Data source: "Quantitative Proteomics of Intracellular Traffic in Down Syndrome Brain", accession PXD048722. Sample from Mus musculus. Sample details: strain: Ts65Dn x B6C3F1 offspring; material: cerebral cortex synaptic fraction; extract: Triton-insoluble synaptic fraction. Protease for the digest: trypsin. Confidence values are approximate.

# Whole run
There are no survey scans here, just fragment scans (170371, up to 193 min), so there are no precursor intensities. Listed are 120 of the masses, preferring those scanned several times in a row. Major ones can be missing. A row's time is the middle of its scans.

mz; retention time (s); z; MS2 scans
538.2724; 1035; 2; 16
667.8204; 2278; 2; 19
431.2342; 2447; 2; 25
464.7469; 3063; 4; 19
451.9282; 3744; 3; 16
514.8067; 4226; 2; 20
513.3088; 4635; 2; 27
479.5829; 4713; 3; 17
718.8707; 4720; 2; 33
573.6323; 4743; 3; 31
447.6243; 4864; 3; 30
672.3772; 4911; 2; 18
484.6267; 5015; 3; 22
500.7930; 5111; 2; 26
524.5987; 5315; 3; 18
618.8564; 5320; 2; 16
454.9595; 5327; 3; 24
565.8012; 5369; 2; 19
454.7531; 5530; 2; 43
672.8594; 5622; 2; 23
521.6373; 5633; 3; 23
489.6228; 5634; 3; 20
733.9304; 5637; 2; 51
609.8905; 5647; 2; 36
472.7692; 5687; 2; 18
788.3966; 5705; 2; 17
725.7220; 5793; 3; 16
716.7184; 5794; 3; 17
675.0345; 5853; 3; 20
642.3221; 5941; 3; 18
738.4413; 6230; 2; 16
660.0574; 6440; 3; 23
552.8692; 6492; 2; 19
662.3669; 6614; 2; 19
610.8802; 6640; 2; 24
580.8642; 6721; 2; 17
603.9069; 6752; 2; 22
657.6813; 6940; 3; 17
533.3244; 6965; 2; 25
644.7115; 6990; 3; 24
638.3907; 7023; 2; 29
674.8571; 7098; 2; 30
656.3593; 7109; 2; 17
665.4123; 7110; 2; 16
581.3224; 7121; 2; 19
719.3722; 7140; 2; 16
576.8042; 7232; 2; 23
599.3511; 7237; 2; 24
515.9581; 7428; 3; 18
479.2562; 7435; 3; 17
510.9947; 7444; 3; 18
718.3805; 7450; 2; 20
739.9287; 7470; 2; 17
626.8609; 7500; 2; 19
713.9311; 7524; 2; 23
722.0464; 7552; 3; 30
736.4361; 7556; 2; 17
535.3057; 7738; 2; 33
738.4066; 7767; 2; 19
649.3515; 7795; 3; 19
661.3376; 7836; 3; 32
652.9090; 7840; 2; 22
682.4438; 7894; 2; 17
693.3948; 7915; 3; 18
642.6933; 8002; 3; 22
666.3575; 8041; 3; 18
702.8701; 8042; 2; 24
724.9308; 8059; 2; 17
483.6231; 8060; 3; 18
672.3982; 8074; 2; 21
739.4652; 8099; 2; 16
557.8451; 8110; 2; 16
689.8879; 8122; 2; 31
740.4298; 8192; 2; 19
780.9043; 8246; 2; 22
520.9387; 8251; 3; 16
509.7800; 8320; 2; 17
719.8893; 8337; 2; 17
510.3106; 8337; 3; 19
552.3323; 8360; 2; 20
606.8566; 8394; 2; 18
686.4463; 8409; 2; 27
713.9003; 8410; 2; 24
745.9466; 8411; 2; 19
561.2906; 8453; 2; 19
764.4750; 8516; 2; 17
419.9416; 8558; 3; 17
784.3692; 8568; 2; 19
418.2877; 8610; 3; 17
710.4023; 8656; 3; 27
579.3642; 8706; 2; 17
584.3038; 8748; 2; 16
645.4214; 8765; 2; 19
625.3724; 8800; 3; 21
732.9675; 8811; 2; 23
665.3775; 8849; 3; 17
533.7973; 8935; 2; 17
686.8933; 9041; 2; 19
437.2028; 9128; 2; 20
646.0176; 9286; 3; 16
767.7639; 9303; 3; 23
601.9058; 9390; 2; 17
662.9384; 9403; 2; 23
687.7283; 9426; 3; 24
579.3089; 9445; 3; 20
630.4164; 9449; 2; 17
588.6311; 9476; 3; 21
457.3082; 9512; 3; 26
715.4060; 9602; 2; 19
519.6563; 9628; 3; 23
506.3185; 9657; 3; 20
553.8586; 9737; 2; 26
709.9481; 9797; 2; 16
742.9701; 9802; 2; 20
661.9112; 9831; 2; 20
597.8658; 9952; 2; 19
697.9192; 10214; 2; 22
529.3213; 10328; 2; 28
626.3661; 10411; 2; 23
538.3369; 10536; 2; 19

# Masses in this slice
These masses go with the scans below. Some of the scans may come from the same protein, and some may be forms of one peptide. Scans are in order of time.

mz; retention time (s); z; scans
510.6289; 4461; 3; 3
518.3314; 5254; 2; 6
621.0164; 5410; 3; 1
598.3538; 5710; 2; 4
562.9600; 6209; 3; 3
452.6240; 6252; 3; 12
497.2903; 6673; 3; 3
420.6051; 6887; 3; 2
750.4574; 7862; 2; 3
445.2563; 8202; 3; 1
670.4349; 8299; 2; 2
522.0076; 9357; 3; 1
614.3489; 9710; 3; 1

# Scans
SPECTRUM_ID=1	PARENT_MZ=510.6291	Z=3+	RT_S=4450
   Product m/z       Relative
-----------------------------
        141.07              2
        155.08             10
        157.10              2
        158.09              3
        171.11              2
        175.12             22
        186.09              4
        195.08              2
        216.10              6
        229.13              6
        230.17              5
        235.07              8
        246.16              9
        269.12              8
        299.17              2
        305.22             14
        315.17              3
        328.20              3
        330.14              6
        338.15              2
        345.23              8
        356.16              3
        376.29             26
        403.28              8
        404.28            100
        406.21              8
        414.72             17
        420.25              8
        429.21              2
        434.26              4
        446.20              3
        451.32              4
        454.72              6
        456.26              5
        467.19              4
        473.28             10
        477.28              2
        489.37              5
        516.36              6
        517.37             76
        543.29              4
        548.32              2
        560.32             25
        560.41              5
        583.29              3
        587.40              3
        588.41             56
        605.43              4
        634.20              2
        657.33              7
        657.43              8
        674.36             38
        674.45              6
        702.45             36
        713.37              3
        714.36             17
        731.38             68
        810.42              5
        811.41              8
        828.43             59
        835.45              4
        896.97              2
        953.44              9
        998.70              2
Peaks accounted for: 175.12 = y1 +R | 246.16 = y2 +A | 345.23 = y3 +V | 473.28 = y4 +Q | 560.32 = y5 +S | 674.36 = y6 +N | 731.38 = y7 +G | 828.43 = y8 +P | 414.72 = y8++ | 404.28 = b1 +[TMTpro]-V | 517.37 = b2 +L | 588.41 = b3 +A | 702.45 = b4 +N | 158.09 = y1-NH3 | 229.13 = y2-NH3 | 328.20 = y3-NH3 | 456.26 = y4-NH3 | 543.29 = y5-NH3 | 657.33 = y6-NH3 | 713.37 = y7-H2O | 714.36 = y7-NH3 | 810.42 = y8-H2O | 811.41 = y8-NH3 | 406.21 = y8-NH3++ | 376.29 = a1 | 489.37 = a2 | 560.41 = a3 | 674.45 = a4 | 155.08 = internal PG | 171.11 = internal VA | 186.09 = internal AN | 216.10 = internal SQ | 269.12 = internal NPG | 299.17 = internal LAN | 315.17 = internal SQV | 330.14 = internal NSQ | 356.16 = internal PGNS | 429.21 = internal NSQV | 583.29 = internal PGNSQV | 305.22 = tag ion
Matches: {"[TMTpro]-VLANPGNSQVAR": 0.99}
Source protein: Importin subunit beta-1 (Kpnb1, P70168)

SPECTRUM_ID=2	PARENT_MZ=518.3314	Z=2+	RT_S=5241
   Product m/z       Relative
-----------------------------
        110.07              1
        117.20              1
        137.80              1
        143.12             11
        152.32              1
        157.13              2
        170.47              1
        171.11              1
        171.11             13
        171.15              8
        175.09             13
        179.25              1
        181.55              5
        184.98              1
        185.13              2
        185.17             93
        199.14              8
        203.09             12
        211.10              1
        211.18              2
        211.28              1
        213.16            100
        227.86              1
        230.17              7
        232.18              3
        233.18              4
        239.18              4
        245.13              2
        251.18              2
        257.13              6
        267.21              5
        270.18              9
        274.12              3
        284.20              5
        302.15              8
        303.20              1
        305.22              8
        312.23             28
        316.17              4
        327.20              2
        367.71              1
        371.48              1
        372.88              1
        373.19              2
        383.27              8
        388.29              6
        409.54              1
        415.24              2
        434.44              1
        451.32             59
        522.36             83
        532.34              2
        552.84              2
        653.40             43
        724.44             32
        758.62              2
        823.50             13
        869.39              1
Peaks accounted for: 451.32 = y1 +K[TMTpro] | 522.36 = y2 +A | 653.40 = y3 +M | 724.44 = y4 +A | 823.50 = y5 +V | 213.16 = b2 +IV | 312.23 = b3 +V | 383.27 = b4 +A | 185.17 = a2 | 143.12 = internal VA-CO | 171.11 = internal VA | 171.15 = internal VV-CO | 175.09 = internal AM-CO | 199.14 = internal VV | 203.09 = internal AM | 270.18 = internal VVA | 274.12 = internal AMA | 302.15 = internal VAM | 373.19 = internal VAMA | 305.22 = tag ion
Matches: {"IVVAMAK[TMTpro]": 0.95}
Source protein: Enoyl-CoA hydratase, mitochondrial (Echs1, Q8BH95)

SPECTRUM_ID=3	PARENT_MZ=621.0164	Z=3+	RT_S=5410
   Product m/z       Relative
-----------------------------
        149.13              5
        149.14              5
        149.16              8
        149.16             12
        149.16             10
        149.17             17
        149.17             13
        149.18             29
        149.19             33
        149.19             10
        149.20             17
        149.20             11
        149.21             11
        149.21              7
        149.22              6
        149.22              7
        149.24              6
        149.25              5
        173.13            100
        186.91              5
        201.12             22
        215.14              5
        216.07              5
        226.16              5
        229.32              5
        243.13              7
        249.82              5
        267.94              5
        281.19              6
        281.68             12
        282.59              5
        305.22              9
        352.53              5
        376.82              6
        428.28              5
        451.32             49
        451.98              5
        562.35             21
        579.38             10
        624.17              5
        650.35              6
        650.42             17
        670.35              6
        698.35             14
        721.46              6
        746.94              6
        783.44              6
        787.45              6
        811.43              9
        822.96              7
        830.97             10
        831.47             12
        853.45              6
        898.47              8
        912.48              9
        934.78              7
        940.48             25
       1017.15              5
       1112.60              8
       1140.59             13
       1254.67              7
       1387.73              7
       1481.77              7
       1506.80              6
Peaks accounted for: 451.32 = y1 +K[TMTpro] | 226.16 = y1++ | 579.38 = y2 +Q | 650.42 = y3 +A | 721.46 = y4 +A | 787.45 = y11++ | 830.97 = y12++ +S | 201.12 = b2 +TV | 898.47 = b8 | 1140.59 = b10 +LE | 562.35 = y2-NH3 | 281.68 = y2-NH3++ | 173.13 = a2 | 1112.60 = a10 | 305.22 = tag ion | 831.47 = y12++ iso1
Matches: {"TVSPDRLELEAAQK[TMTpro]": 0.99}
Source protein: Importin subunit beta-1 (Kpnb1, P70168)

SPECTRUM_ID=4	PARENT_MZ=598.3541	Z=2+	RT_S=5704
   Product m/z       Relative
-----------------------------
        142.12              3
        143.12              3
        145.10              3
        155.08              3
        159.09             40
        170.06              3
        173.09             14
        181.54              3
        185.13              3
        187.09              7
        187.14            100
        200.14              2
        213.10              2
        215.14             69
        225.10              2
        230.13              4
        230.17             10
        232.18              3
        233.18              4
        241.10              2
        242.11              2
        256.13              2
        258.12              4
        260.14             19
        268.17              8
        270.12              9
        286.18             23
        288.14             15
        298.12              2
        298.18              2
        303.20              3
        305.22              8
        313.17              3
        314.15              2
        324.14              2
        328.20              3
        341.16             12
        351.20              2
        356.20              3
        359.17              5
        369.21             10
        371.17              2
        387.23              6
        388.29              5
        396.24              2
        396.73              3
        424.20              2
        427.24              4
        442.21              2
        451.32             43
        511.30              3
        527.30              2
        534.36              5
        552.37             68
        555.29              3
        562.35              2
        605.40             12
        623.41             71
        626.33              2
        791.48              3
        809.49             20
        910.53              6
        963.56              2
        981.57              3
Peaks accounted for: 451.32 = y1 +K[TMTpro] | 552.37 = y2 +T | 623.41 = y3 +A | 809.49 = y4 +W | 910.53 = y5 +T | 981.57 = y6 +A | 215.14 = b2 +TL | 286.18 = b3 +A | 387.23 = b4 +T | 534.36 = y2-H2O | 605.40 = y3-H2O | 791.48 = y4-H2O | 396.24 = y4-H2O++ | 396.73 = y4-NH3++ | 963.56 = y6-H2O | 268.17 = b3-H2O | 369.21 = b4-H2O | 555.29 = b5-H2O | 626.33 = b6-H2O | 187.14 = a2 | 145.10 = internal AT-CO | 155.08 = internal AT-H2O | 173.09 = internal AT | 185.13 = internal LA | 230.13 = internal WA-CO | 258.12 = internal WA | 260.14 = internal TW-CO | 270.12 = internal TW-H2O | 288.14 = internal TW | 341.16 = internal ATW-H2O | 359.17 = internal ATW | 159.09 = imm. W | 305.22 = tag ion
Matches: {"TLATWATK[TMTpro]": 0.99}
Source protein: Importin subunit beta-1 (Kpnb1, P70168)

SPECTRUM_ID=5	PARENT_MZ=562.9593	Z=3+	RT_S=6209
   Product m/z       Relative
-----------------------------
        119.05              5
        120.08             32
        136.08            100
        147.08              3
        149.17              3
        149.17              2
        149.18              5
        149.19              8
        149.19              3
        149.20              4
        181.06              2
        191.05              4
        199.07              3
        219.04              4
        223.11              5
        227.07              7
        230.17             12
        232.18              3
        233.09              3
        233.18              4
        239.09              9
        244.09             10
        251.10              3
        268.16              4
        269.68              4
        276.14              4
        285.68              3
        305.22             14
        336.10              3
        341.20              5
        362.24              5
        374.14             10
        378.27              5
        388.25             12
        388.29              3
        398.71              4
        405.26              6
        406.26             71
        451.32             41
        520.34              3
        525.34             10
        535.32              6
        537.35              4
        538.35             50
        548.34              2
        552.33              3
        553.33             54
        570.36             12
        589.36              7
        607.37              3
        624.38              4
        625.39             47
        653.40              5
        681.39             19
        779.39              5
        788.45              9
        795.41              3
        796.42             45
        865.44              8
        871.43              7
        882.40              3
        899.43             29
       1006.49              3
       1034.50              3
Peaks accounted for: 451.32 = y1 +K[TMTpro] | 538.35 = y2 +S | 269.68 = y2++ | 625.39 = y3 +S | 788.45 = y4 +Y | 1006.49 = y6 +DC | 406.26 = b1 +[TMTpro]-T | 553.33 = b2 +F | 681.39 = b3 +Q | 796.42 = b4 +D | 899.43 = b5 +C | 520.34 = y2-H2O | 607.37 = y3-H2O | 535.32 = b2-H2O | 779.39 = b4-NH3 | 882.40 = b5-NH3 | 378.27 = a1 | 525.34 = a2 | 653.40 = a3 | 871.43 = a5 | 191.05 = internal DC-CO | 219.04 = internal DC | 223.11 = internal YS-CO | 233.09 = internal YS-H2O | 244.09 = internal QD | 251.10 = internal YS | 276.14 = internal FQ | 120.08 = imm. F | 136.08 = imm. Y | 305.22 = tag ion
Matches: {"[TMTpro]-TFQDCYSSK[TMTpro]": 0.99}
Source protein: Enoyl-CoA hydratase, mitochondrial (Echs1, Q8BH95)

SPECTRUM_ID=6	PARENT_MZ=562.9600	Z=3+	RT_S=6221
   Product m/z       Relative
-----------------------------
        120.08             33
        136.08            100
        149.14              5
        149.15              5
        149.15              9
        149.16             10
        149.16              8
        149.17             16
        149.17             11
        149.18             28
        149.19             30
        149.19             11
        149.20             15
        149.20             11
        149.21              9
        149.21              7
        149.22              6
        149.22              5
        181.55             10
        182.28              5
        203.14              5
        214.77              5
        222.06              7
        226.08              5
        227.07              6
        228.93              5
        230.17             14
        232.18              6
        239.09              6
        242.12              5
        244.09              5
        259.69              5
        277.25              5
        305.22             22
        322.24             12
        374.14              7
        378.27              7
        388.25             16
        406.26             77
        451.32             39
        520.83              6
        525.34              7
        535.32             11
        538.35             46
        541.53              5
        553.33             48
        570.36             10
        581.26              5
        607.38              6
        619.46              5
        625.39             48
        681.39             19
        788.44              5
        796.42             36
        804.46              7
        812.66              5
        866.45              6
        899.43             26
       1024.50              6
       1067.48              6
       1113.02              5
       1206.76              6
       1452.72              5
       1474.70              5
The same precursor as scan 5 and at about the same time. Recurring here: scan 5's b2, b3, b4, b5, y1, y2, y3 and y4.
Peaks accounted for: 451.32 = y1 +K[TMTpro] | 538.35 = y2 +S | 625.39 = y3 +S | 788.44 = y4 +Y | 406.26 = b1 +[TMTpro]-T | 553.33 = b2 +F | 681.39 = b3 +Q | 796.42 = b4 +D | 899.43 = b5 +C | 607.38 = y3-H2O | 535.32 = b2-H2O | 378.27 = a1 | 525.34 = a2 | 244.09 = internal QD | 120.08 = imm. F | 136.08 = imm. Y | 305.22 = tag ion
Matches: {"[TMTpro]-TFQDCYSSK[TMTpro]": 0.99}
Source protein: Enoyl-CoA hydratase, mitochondrial (Echs1, Q8BH95)

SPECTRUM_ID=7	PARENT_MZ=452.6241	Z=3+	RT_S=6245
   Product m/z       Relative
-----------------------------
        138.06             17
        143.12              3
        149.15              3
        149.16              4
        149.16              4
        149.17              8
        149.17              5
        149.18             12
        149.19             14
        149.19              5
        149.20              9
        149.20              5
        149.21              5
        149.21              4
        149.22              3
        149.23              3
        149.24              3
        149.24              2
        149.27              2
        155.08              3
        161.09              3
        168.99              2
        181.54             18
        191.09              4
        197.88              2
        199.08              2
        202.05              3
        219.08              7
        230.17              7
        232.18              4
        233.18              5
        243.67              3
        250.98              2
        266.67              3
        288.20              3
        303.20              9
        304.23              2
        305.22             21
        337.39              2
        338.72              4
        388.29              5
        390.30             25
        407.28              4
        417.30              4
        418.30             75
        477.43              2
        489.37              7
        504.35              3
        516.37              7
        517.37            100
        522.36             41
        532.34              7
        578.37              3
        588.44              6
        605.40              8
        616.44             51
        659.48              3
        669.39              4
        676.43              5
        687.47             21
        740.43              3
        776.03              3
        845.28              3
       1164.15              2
Peaks accounted for: 522.36 = y2 +AK[TMTpro] | 669.39 = y3 +M[Oxidation] | 740.43 = y4 +A | 418.30 = b1 +[TMTpro]-I | 517.37 = b2 +V | 616.44 = b3 +V | 687.47 = b4 +A | 504.35 = y2-H2O | 605.40 = y3-CH4SO | 676.43 = y4-CH4SO | 390.30 = a1 | 489.37 = a2 | 588.44 = a3 | 659.48 = a4 | 191.09 = internal AM[Oxidation]-CO | 219.08 = internal AM[Oxidation] | 305.22 = tag ion
Matches: {"[TMTpro]-IVVAM[Oxidation]AK[TMTpro]": 0.98}
Source protein: Enoyl-CoA hydratase, mitochondrial (Echs1, Q8BH95)

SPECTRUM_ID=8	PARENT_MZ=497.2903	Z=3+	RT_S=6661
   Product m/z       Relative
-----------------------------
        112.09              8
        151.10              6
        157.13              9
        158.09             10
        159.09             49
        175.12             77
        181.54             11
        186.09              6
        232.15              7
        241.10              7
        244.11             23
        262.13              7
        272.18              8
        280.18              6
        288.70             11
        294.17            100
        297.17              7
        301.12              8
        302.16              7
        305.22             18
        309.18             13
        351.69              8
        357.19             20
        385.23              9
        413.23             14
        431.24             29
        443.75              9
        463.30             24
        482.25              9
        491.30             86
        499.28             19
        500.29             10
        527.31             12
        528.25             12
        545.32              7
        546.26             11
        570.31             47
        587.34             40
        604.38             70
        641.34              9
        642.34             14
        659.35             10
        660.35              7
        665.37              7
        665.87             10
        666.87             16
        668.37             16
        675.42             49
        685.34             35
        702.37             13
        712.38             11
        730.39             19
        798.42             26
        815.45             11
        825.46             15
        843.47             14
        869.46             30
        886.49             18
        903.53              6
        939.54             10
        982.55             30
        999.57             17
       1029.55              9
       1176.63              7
Peaks accounted for: 175.12 = y1 +R | 587.34 = y5 | 294.17 = y5++ | 702.37 = y6 +D | 351.69 = y6++ | 815.45 = y7 +I | 886.49 = y8 +A | 443.75 = y8++ | 999.57 = y9 +L | 500.29 = y9++ | 491.30 = b1 +[TMTpro]-W | 604.38 = b2 +L | 675.42 = b3 +A | 903.53 = b5 +ID | 158.09 = y1-NH3 | 385.23 = y3-NH3 | 499.28 = y4-NH3 | 570.31 = y5-NH3 | 685.34 = y6-NH3 | 798.42 = y7-NH3 | 869.46 = y8-NH3 | 982.55 = y9-NH3 | 463.30 = a1 | 186.09 = internal AN | 301.12 = internal DAN | 413.23 = internal ANAR | 112.09 = imm. R-NH3 | 159.09 = imm. W | 305.22 = tag ion
Matches: {"[TMTpro]-WLAIDANARR": 0.99}
Source protein: Importin subunit beta-1 (Kpnb1, P70168)

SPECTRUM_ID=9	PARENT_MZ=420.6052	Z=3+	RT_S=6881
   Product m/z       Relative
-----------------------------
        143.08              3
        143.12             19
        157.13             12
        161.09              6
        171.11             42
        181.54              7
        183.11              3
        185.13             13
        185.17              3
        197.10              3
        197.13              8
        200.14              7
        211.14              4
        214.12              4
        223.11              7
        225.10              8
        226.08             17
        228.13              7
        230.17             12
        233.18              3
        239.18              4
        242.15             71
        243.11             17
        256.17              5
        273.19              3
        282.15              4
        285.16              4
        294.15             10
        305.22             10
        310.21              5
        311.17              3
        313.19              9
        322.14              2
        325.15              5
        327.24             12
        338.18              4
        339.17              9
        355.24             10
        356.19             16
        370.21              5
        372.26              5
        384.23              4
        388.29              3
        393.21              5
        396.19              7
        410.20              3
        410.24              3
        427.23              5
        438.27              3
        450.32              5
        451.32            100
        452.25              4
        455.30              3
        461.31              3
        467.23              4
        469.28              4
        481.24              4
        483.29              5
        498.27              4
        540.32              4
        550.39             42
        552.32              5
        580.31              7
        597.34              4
Peaks accounted for: 451.32 = y1 +K[TMTpro] | 550.39 = y2 +V | 171.11 = b2 +VA | 242.15 = b3 +A | 355.24 = b4 +L | 483.29 = b5 +Q | 597.34 = b6 +N | 580.31 = b6-NH3 | 143.12 = a2 | 327.24 = a4 | 455.30 = a5 | 143.08 = internal AA | 157.13 = internal AL-CO | 185.13 = internal AL | 200.14 = internal NL-CO | 228.13 = internal NL | 243.11 = internal QN | 256.17 = internal AAL | 313.19 = internal ALQ | 356.19 = internal LQN | 384.23 = internal AALQ | 427.23 = internal ALQN | 469.28 = internal LQNL | 305.22 = tag ion
Matches: {"VAALQNLVK[TMTpro]": 0.99}
Source protein: Importin subunit beta-1 (Kpnb1, P70168)

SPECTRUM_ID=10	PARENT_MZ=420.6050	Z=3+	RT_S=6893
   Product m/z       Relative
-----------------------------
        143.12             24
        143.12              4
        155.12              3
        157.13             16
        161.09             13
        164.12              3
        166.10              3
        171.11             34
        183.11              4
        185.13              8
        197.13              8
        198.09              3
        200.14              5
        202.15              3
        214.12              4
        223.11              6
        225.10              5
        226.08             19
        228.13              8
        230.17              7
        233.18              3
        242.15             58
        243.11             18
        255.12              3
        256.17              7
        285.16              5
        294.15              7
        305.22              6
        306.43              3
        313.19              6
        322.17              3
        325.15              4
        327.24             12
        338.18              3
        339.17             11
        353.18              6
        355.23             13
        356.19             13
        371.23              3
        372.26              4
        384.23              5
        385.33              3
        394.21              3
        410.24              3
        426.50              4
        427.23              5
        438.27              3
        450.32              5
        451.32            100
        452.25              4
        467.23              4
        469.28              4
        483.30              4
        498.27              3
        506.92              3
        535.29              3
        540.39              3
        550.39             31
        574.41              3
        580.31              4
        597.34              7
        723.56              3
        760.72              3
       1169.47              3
Same precursor as scan 9 and at about the same time. The peaks in common include scan 9's b2, b3, b4, b5, b6, y1 and y2.
Peaks accounted for: 451.32 = y1 +K[TMTpro] | 550.39 = y2 +V | 171.11 = b2 +VA | 242.15 = b3 +A | 355.23 = b4 +L | 483.30 = b5 +Q | 597.34 = b6 +N | 580.31 = b6-NH3 | 143.12 = a2 | 327.24 = a4 | 157.13 = internal AL-CO | 185.13 = internal AL | 200.14 = internal NL-CO | 228.13 = internal NL | 243.11 = internal QN | 256.17 = internal AAL | 313.19 = internal ALQ | 356.19 = internal LQN | 384.23 = internal AALQ | 427.23 = internal ALQN | 469.28 = internal LQNL | 305.22 = tag ion
Matches: {"VAALQNLVK[TMTpro]": 0.99}
Source protein: Importin subunit beta-1 (Kpnb1, P70168)

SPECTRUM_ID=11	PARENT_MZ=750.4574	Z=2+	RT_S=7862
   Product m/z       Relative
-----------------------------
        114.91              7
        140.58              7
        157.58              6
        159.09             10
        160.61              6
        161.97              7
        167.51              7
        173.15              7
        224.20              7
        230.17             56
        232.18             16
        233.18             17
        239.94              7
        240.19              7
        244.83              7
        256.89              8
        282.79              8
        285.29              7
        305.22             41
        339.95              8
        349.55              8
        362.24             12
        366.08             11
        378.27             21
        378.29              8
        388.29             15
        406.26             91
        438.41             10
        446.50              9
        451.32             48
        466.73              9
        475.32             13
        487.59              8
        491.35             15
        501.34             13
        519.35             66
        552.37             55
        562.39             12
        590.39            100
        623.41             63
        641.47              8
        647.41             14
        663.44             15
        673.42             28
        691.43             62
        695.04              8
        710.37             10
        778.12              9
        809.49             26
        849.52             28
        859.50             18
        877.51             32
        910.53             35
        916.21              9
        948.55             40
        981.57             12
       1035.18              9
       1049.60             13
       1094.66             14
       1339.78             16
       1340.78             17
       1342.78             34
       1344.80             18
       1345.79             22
Compared with scan 4, the neutral mass is about 304.21 Da heavier. The peaks in common include scan 4's y1, y2, y3, y4, y5 and y6. Moved by the same mass: that scan's b2 to 519.35, b3 to 590.39, b4 to 691.43.
Peaks accounted for: 451.32 = y1 +K[TMTpro] | 552.37 = y2 +T | 623.41 = y3 +A | 809.49 = y4 +W | 910.53 = y5 +T | 981.57 = y6 +A | 1094.66 = y7 +L | 406.26 = b1 +[TMTpro]-T | 519.35 = b2 +L | 590.39 = b3 +A | 691.43 = b4 +T | 877.51 = b5 +W | 948.55 = b6 +A | 1049.60 = b7 +T | 501.34 = b2-H2O | 673.42 = b4-H2O | 859.50 = b5-H2O | 378.27 = a1 | 491.35 = a2 | 562.39 = a3 | 663.44 = a4 | 849.52 = a5 | 159.09 = imm. W | 305.22 = tag ion
Matches: {"[TMTpro]-TLATWATK[TMTpro]": 0.99}
Source protein: Importin subunit beta-1 (Kpnb1, P70168)

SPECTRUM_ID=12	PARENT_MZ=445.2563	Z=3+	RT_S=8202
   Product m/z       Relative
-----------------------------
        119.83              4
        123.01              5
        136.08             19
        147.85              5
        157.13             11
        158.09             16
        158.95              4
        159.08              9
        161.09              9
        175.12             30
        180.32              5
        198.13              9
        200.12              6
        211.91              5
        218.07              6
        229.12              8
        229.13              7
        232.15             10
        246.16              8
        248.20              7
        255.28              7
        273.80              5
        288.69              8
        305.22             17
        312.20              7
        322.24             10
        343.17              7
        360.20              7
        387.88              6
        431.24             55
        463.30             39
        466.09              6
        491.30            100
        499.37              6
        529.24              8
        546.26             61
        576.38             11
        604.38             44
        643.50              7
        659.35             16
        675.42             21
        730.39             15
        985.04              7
Relative to scan 8, this peptide measures about 156.10 Da lighter. Recurring here: scan 8's b1, b2, b3 and y1. Shifted by that mass: scan 8's y5 to 431.24 (y4 here), y6 to 546.26 (y5 here), y7 to 659.35 (y6 here), y8 to 730.39 (y7 here).
Peaks accounted for: 175.12 = y1 +R | 246.16 = y2 +A | 360.20 = y3 +N | 431.24 = y4 +A | 546.26 = y5 +D | 659.35 = y6 +I | 730.39 = y7 +A | 491.30 = b1 +[TMTpro]-W | 604.38 = b2 +L | 675.42 = b3 +A | 158.09 = y1-NH3 | 229.13 = y2-NH3 | 343.17 = y3-NH3 | 529.24 = y5-NH3 | 463.30 = a1 | 576.38 = a2 | 229.12 = internal ID | 305.22 = tag ion
Matches: {"[TMTpro]-WLAIDANAR": 0.99}
Source protein: Importin subunit beta-1 (Kpnb1, P70168)

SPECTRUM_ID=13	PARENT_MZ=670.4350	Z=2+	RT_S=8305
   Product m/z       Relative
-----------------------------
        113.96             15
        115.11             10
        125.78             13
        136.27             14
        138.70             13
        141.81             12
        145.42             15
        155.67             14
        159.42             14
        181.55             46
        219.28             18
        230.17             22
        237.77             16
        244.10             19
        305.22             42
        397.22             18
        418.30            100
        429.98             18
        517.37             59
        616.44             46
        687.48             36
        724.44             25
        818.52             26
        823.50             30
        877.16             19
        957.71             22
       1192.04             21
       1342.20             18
Against scan 2, this peptide measures about 304.21 Da heavier. The peaks in common include that scan's y4 and y5. Moved by the same mass: scan 2's b2 to 517.37, b3 to 616.44, b4 to 687.48.
Peaks accounted for: 724.44 = y4 | 823.50 = y5 +V | 418.30 = b1 +[TMTpro]-I | 517.37 = b2 +V | 616.44 = b3 +V | 687.48 = b4 +A | 818.52 = b5 +M | 305.22 = tag ion
Matches: {"[TMTpro]-IVVAMAK[TMTpro]": 0.95}
Source protein: Enoyl-CoA hydratase, mitochondrial (Echs1, Q8BH95)

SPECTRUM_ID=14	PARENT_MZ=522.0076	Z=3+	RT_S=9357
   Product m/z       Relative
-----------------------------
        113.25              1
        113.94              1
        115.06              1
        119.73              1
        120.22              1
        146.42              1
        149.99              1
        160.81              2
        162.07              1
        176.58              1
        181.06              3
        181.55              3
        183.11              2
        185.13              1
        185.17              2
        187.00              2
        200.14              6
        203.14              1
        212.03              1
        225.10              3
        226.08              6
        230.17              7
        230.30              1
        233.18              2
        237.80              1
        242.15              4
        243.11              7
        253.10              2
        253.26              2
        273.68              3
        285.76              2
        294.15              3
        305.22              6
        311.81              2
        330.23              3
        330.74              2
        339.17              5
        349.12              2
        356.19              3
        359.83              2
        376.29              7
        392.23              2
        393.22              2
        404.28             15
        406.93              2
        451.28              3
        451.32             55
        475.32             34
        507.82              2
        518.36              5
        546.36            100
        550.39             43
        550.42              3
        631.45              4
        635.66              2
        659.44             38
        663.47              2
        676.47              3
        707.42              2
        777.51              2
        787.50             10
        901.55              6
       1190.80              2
Against scan 9, this peptide measures about 304.21 Da heavier. Recurring here: scan 9's y1 and y2. Shifted by that mass: that scan's b2 to 475.32, b3 to 546.36, b4 to 659.44, b5 to 787.50, b6 to 901.55.
Peaks accounted for: 451.32 = y1 +K[TMTpro] | 550.39 = y2 +V | 663.47 = y3 +L | 777.51 = y4 +N | 404.28 = b1 +[TMTpro]-V | 475.32 = b2 +A | 546.36 = b3 +A | 659.44 = b4 +L | 787.50 = b5 +Q | 901.55 = b6 +N | 376.29 = a1 | 518.36 = a3 | 631.45 = a4 | 185.13 = internal AL | 242.15 = internal LQ | 243.11 = internal QN | 356.19 = internal LQN | 305.22 = tag ion
Matches: {"[TMTpro]-VAALQNLVK[TMTpro]": 0.99}
Source protein: Importin subunit beta-1 (Kpnb1, P70168)

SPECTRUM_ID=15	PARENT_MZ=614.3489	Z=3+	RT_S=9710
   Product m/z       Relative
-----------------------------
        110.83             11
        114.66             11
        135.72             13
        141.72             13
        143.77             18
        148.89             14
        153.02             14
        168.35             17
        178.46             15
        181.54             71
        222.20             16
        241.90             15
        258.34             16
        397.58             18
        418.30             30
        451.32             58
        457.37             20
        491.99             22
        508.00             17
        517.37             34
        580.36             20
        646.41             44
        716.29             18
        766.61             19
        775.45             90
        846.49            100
Peaks accounted for: 451.32 = y1 +K[TMTpro] | 580.36 = y2 +E | 418.30 = b1 +[TMTpro]-L | 517.37 = b2 +V | 646.41 = b3 +E | 775.45 = b4 +E | 846.49 = b5 +A
Matches: {"[TMTpro]-LVEEAIQCAEK[TMTpro]": 0.99}
Source protein: Enoyl-CoA hydratase, mitochondrial (Echs1, Q8BH95)

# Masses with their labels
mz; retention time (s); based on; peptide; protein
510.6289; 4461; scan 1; [TMTpro]-VLANPGNSQVAR; Kpnb1
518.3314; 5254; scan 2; IVVAMAK[TMTpro]; Echs1
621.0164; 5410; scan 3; TVSPDRLELEAAQK[TMTpro]; Kpnb1
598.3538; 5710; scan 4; TLATWATK[TMTpro]; Kpnb1
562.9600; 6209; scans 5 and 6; [TMTpro]-TFQDCYSSK[TMTpro]; Echs1
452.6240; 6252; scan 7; [TMTpro]-IVVAM[Oxidation]AK[TMTpro]; Echs1
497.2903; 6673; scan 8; [TMTpro]-WLAIDANARR; Kpnb1
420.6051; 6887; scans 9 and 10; VAALQNLVK[TMTpro]; Kpnb1
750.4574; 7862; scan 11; [TMTpro]-TLATWATK[TMTpro]; Kpnb1
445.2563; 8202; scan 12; [TMTpro]-WLAIDANAR; Kpnb1
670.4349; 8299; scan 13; [TMTpro]-IVVAMAK[TMTpro]; Echs1
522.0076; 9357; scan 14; [TMTpro]-VAALQNLVK[TMTpro]; Kpnb1
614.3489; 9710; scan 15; [TMTpro]-LVEEAIQCAEK[TMTpro]; Echs1

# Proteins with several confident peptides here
- Scans 1, 3, 4, 8, 9, 10, 11, 12 and 14: 6 peptides of Importin subunit beta-1 (Kpnb1, P70168). These scans cover residues 10-23, 43-54, 80-89, 235-243 and 860-867 of its 876 residues.
- Scans 2, 5, 6, 7, 13 and 15: 3 peptides of Enoyl-CoA hydratase, mitochondrial (Echs1, Q8BH95). These scans cover residues 107-115, 218-228 and 235-241 of its 290 residues.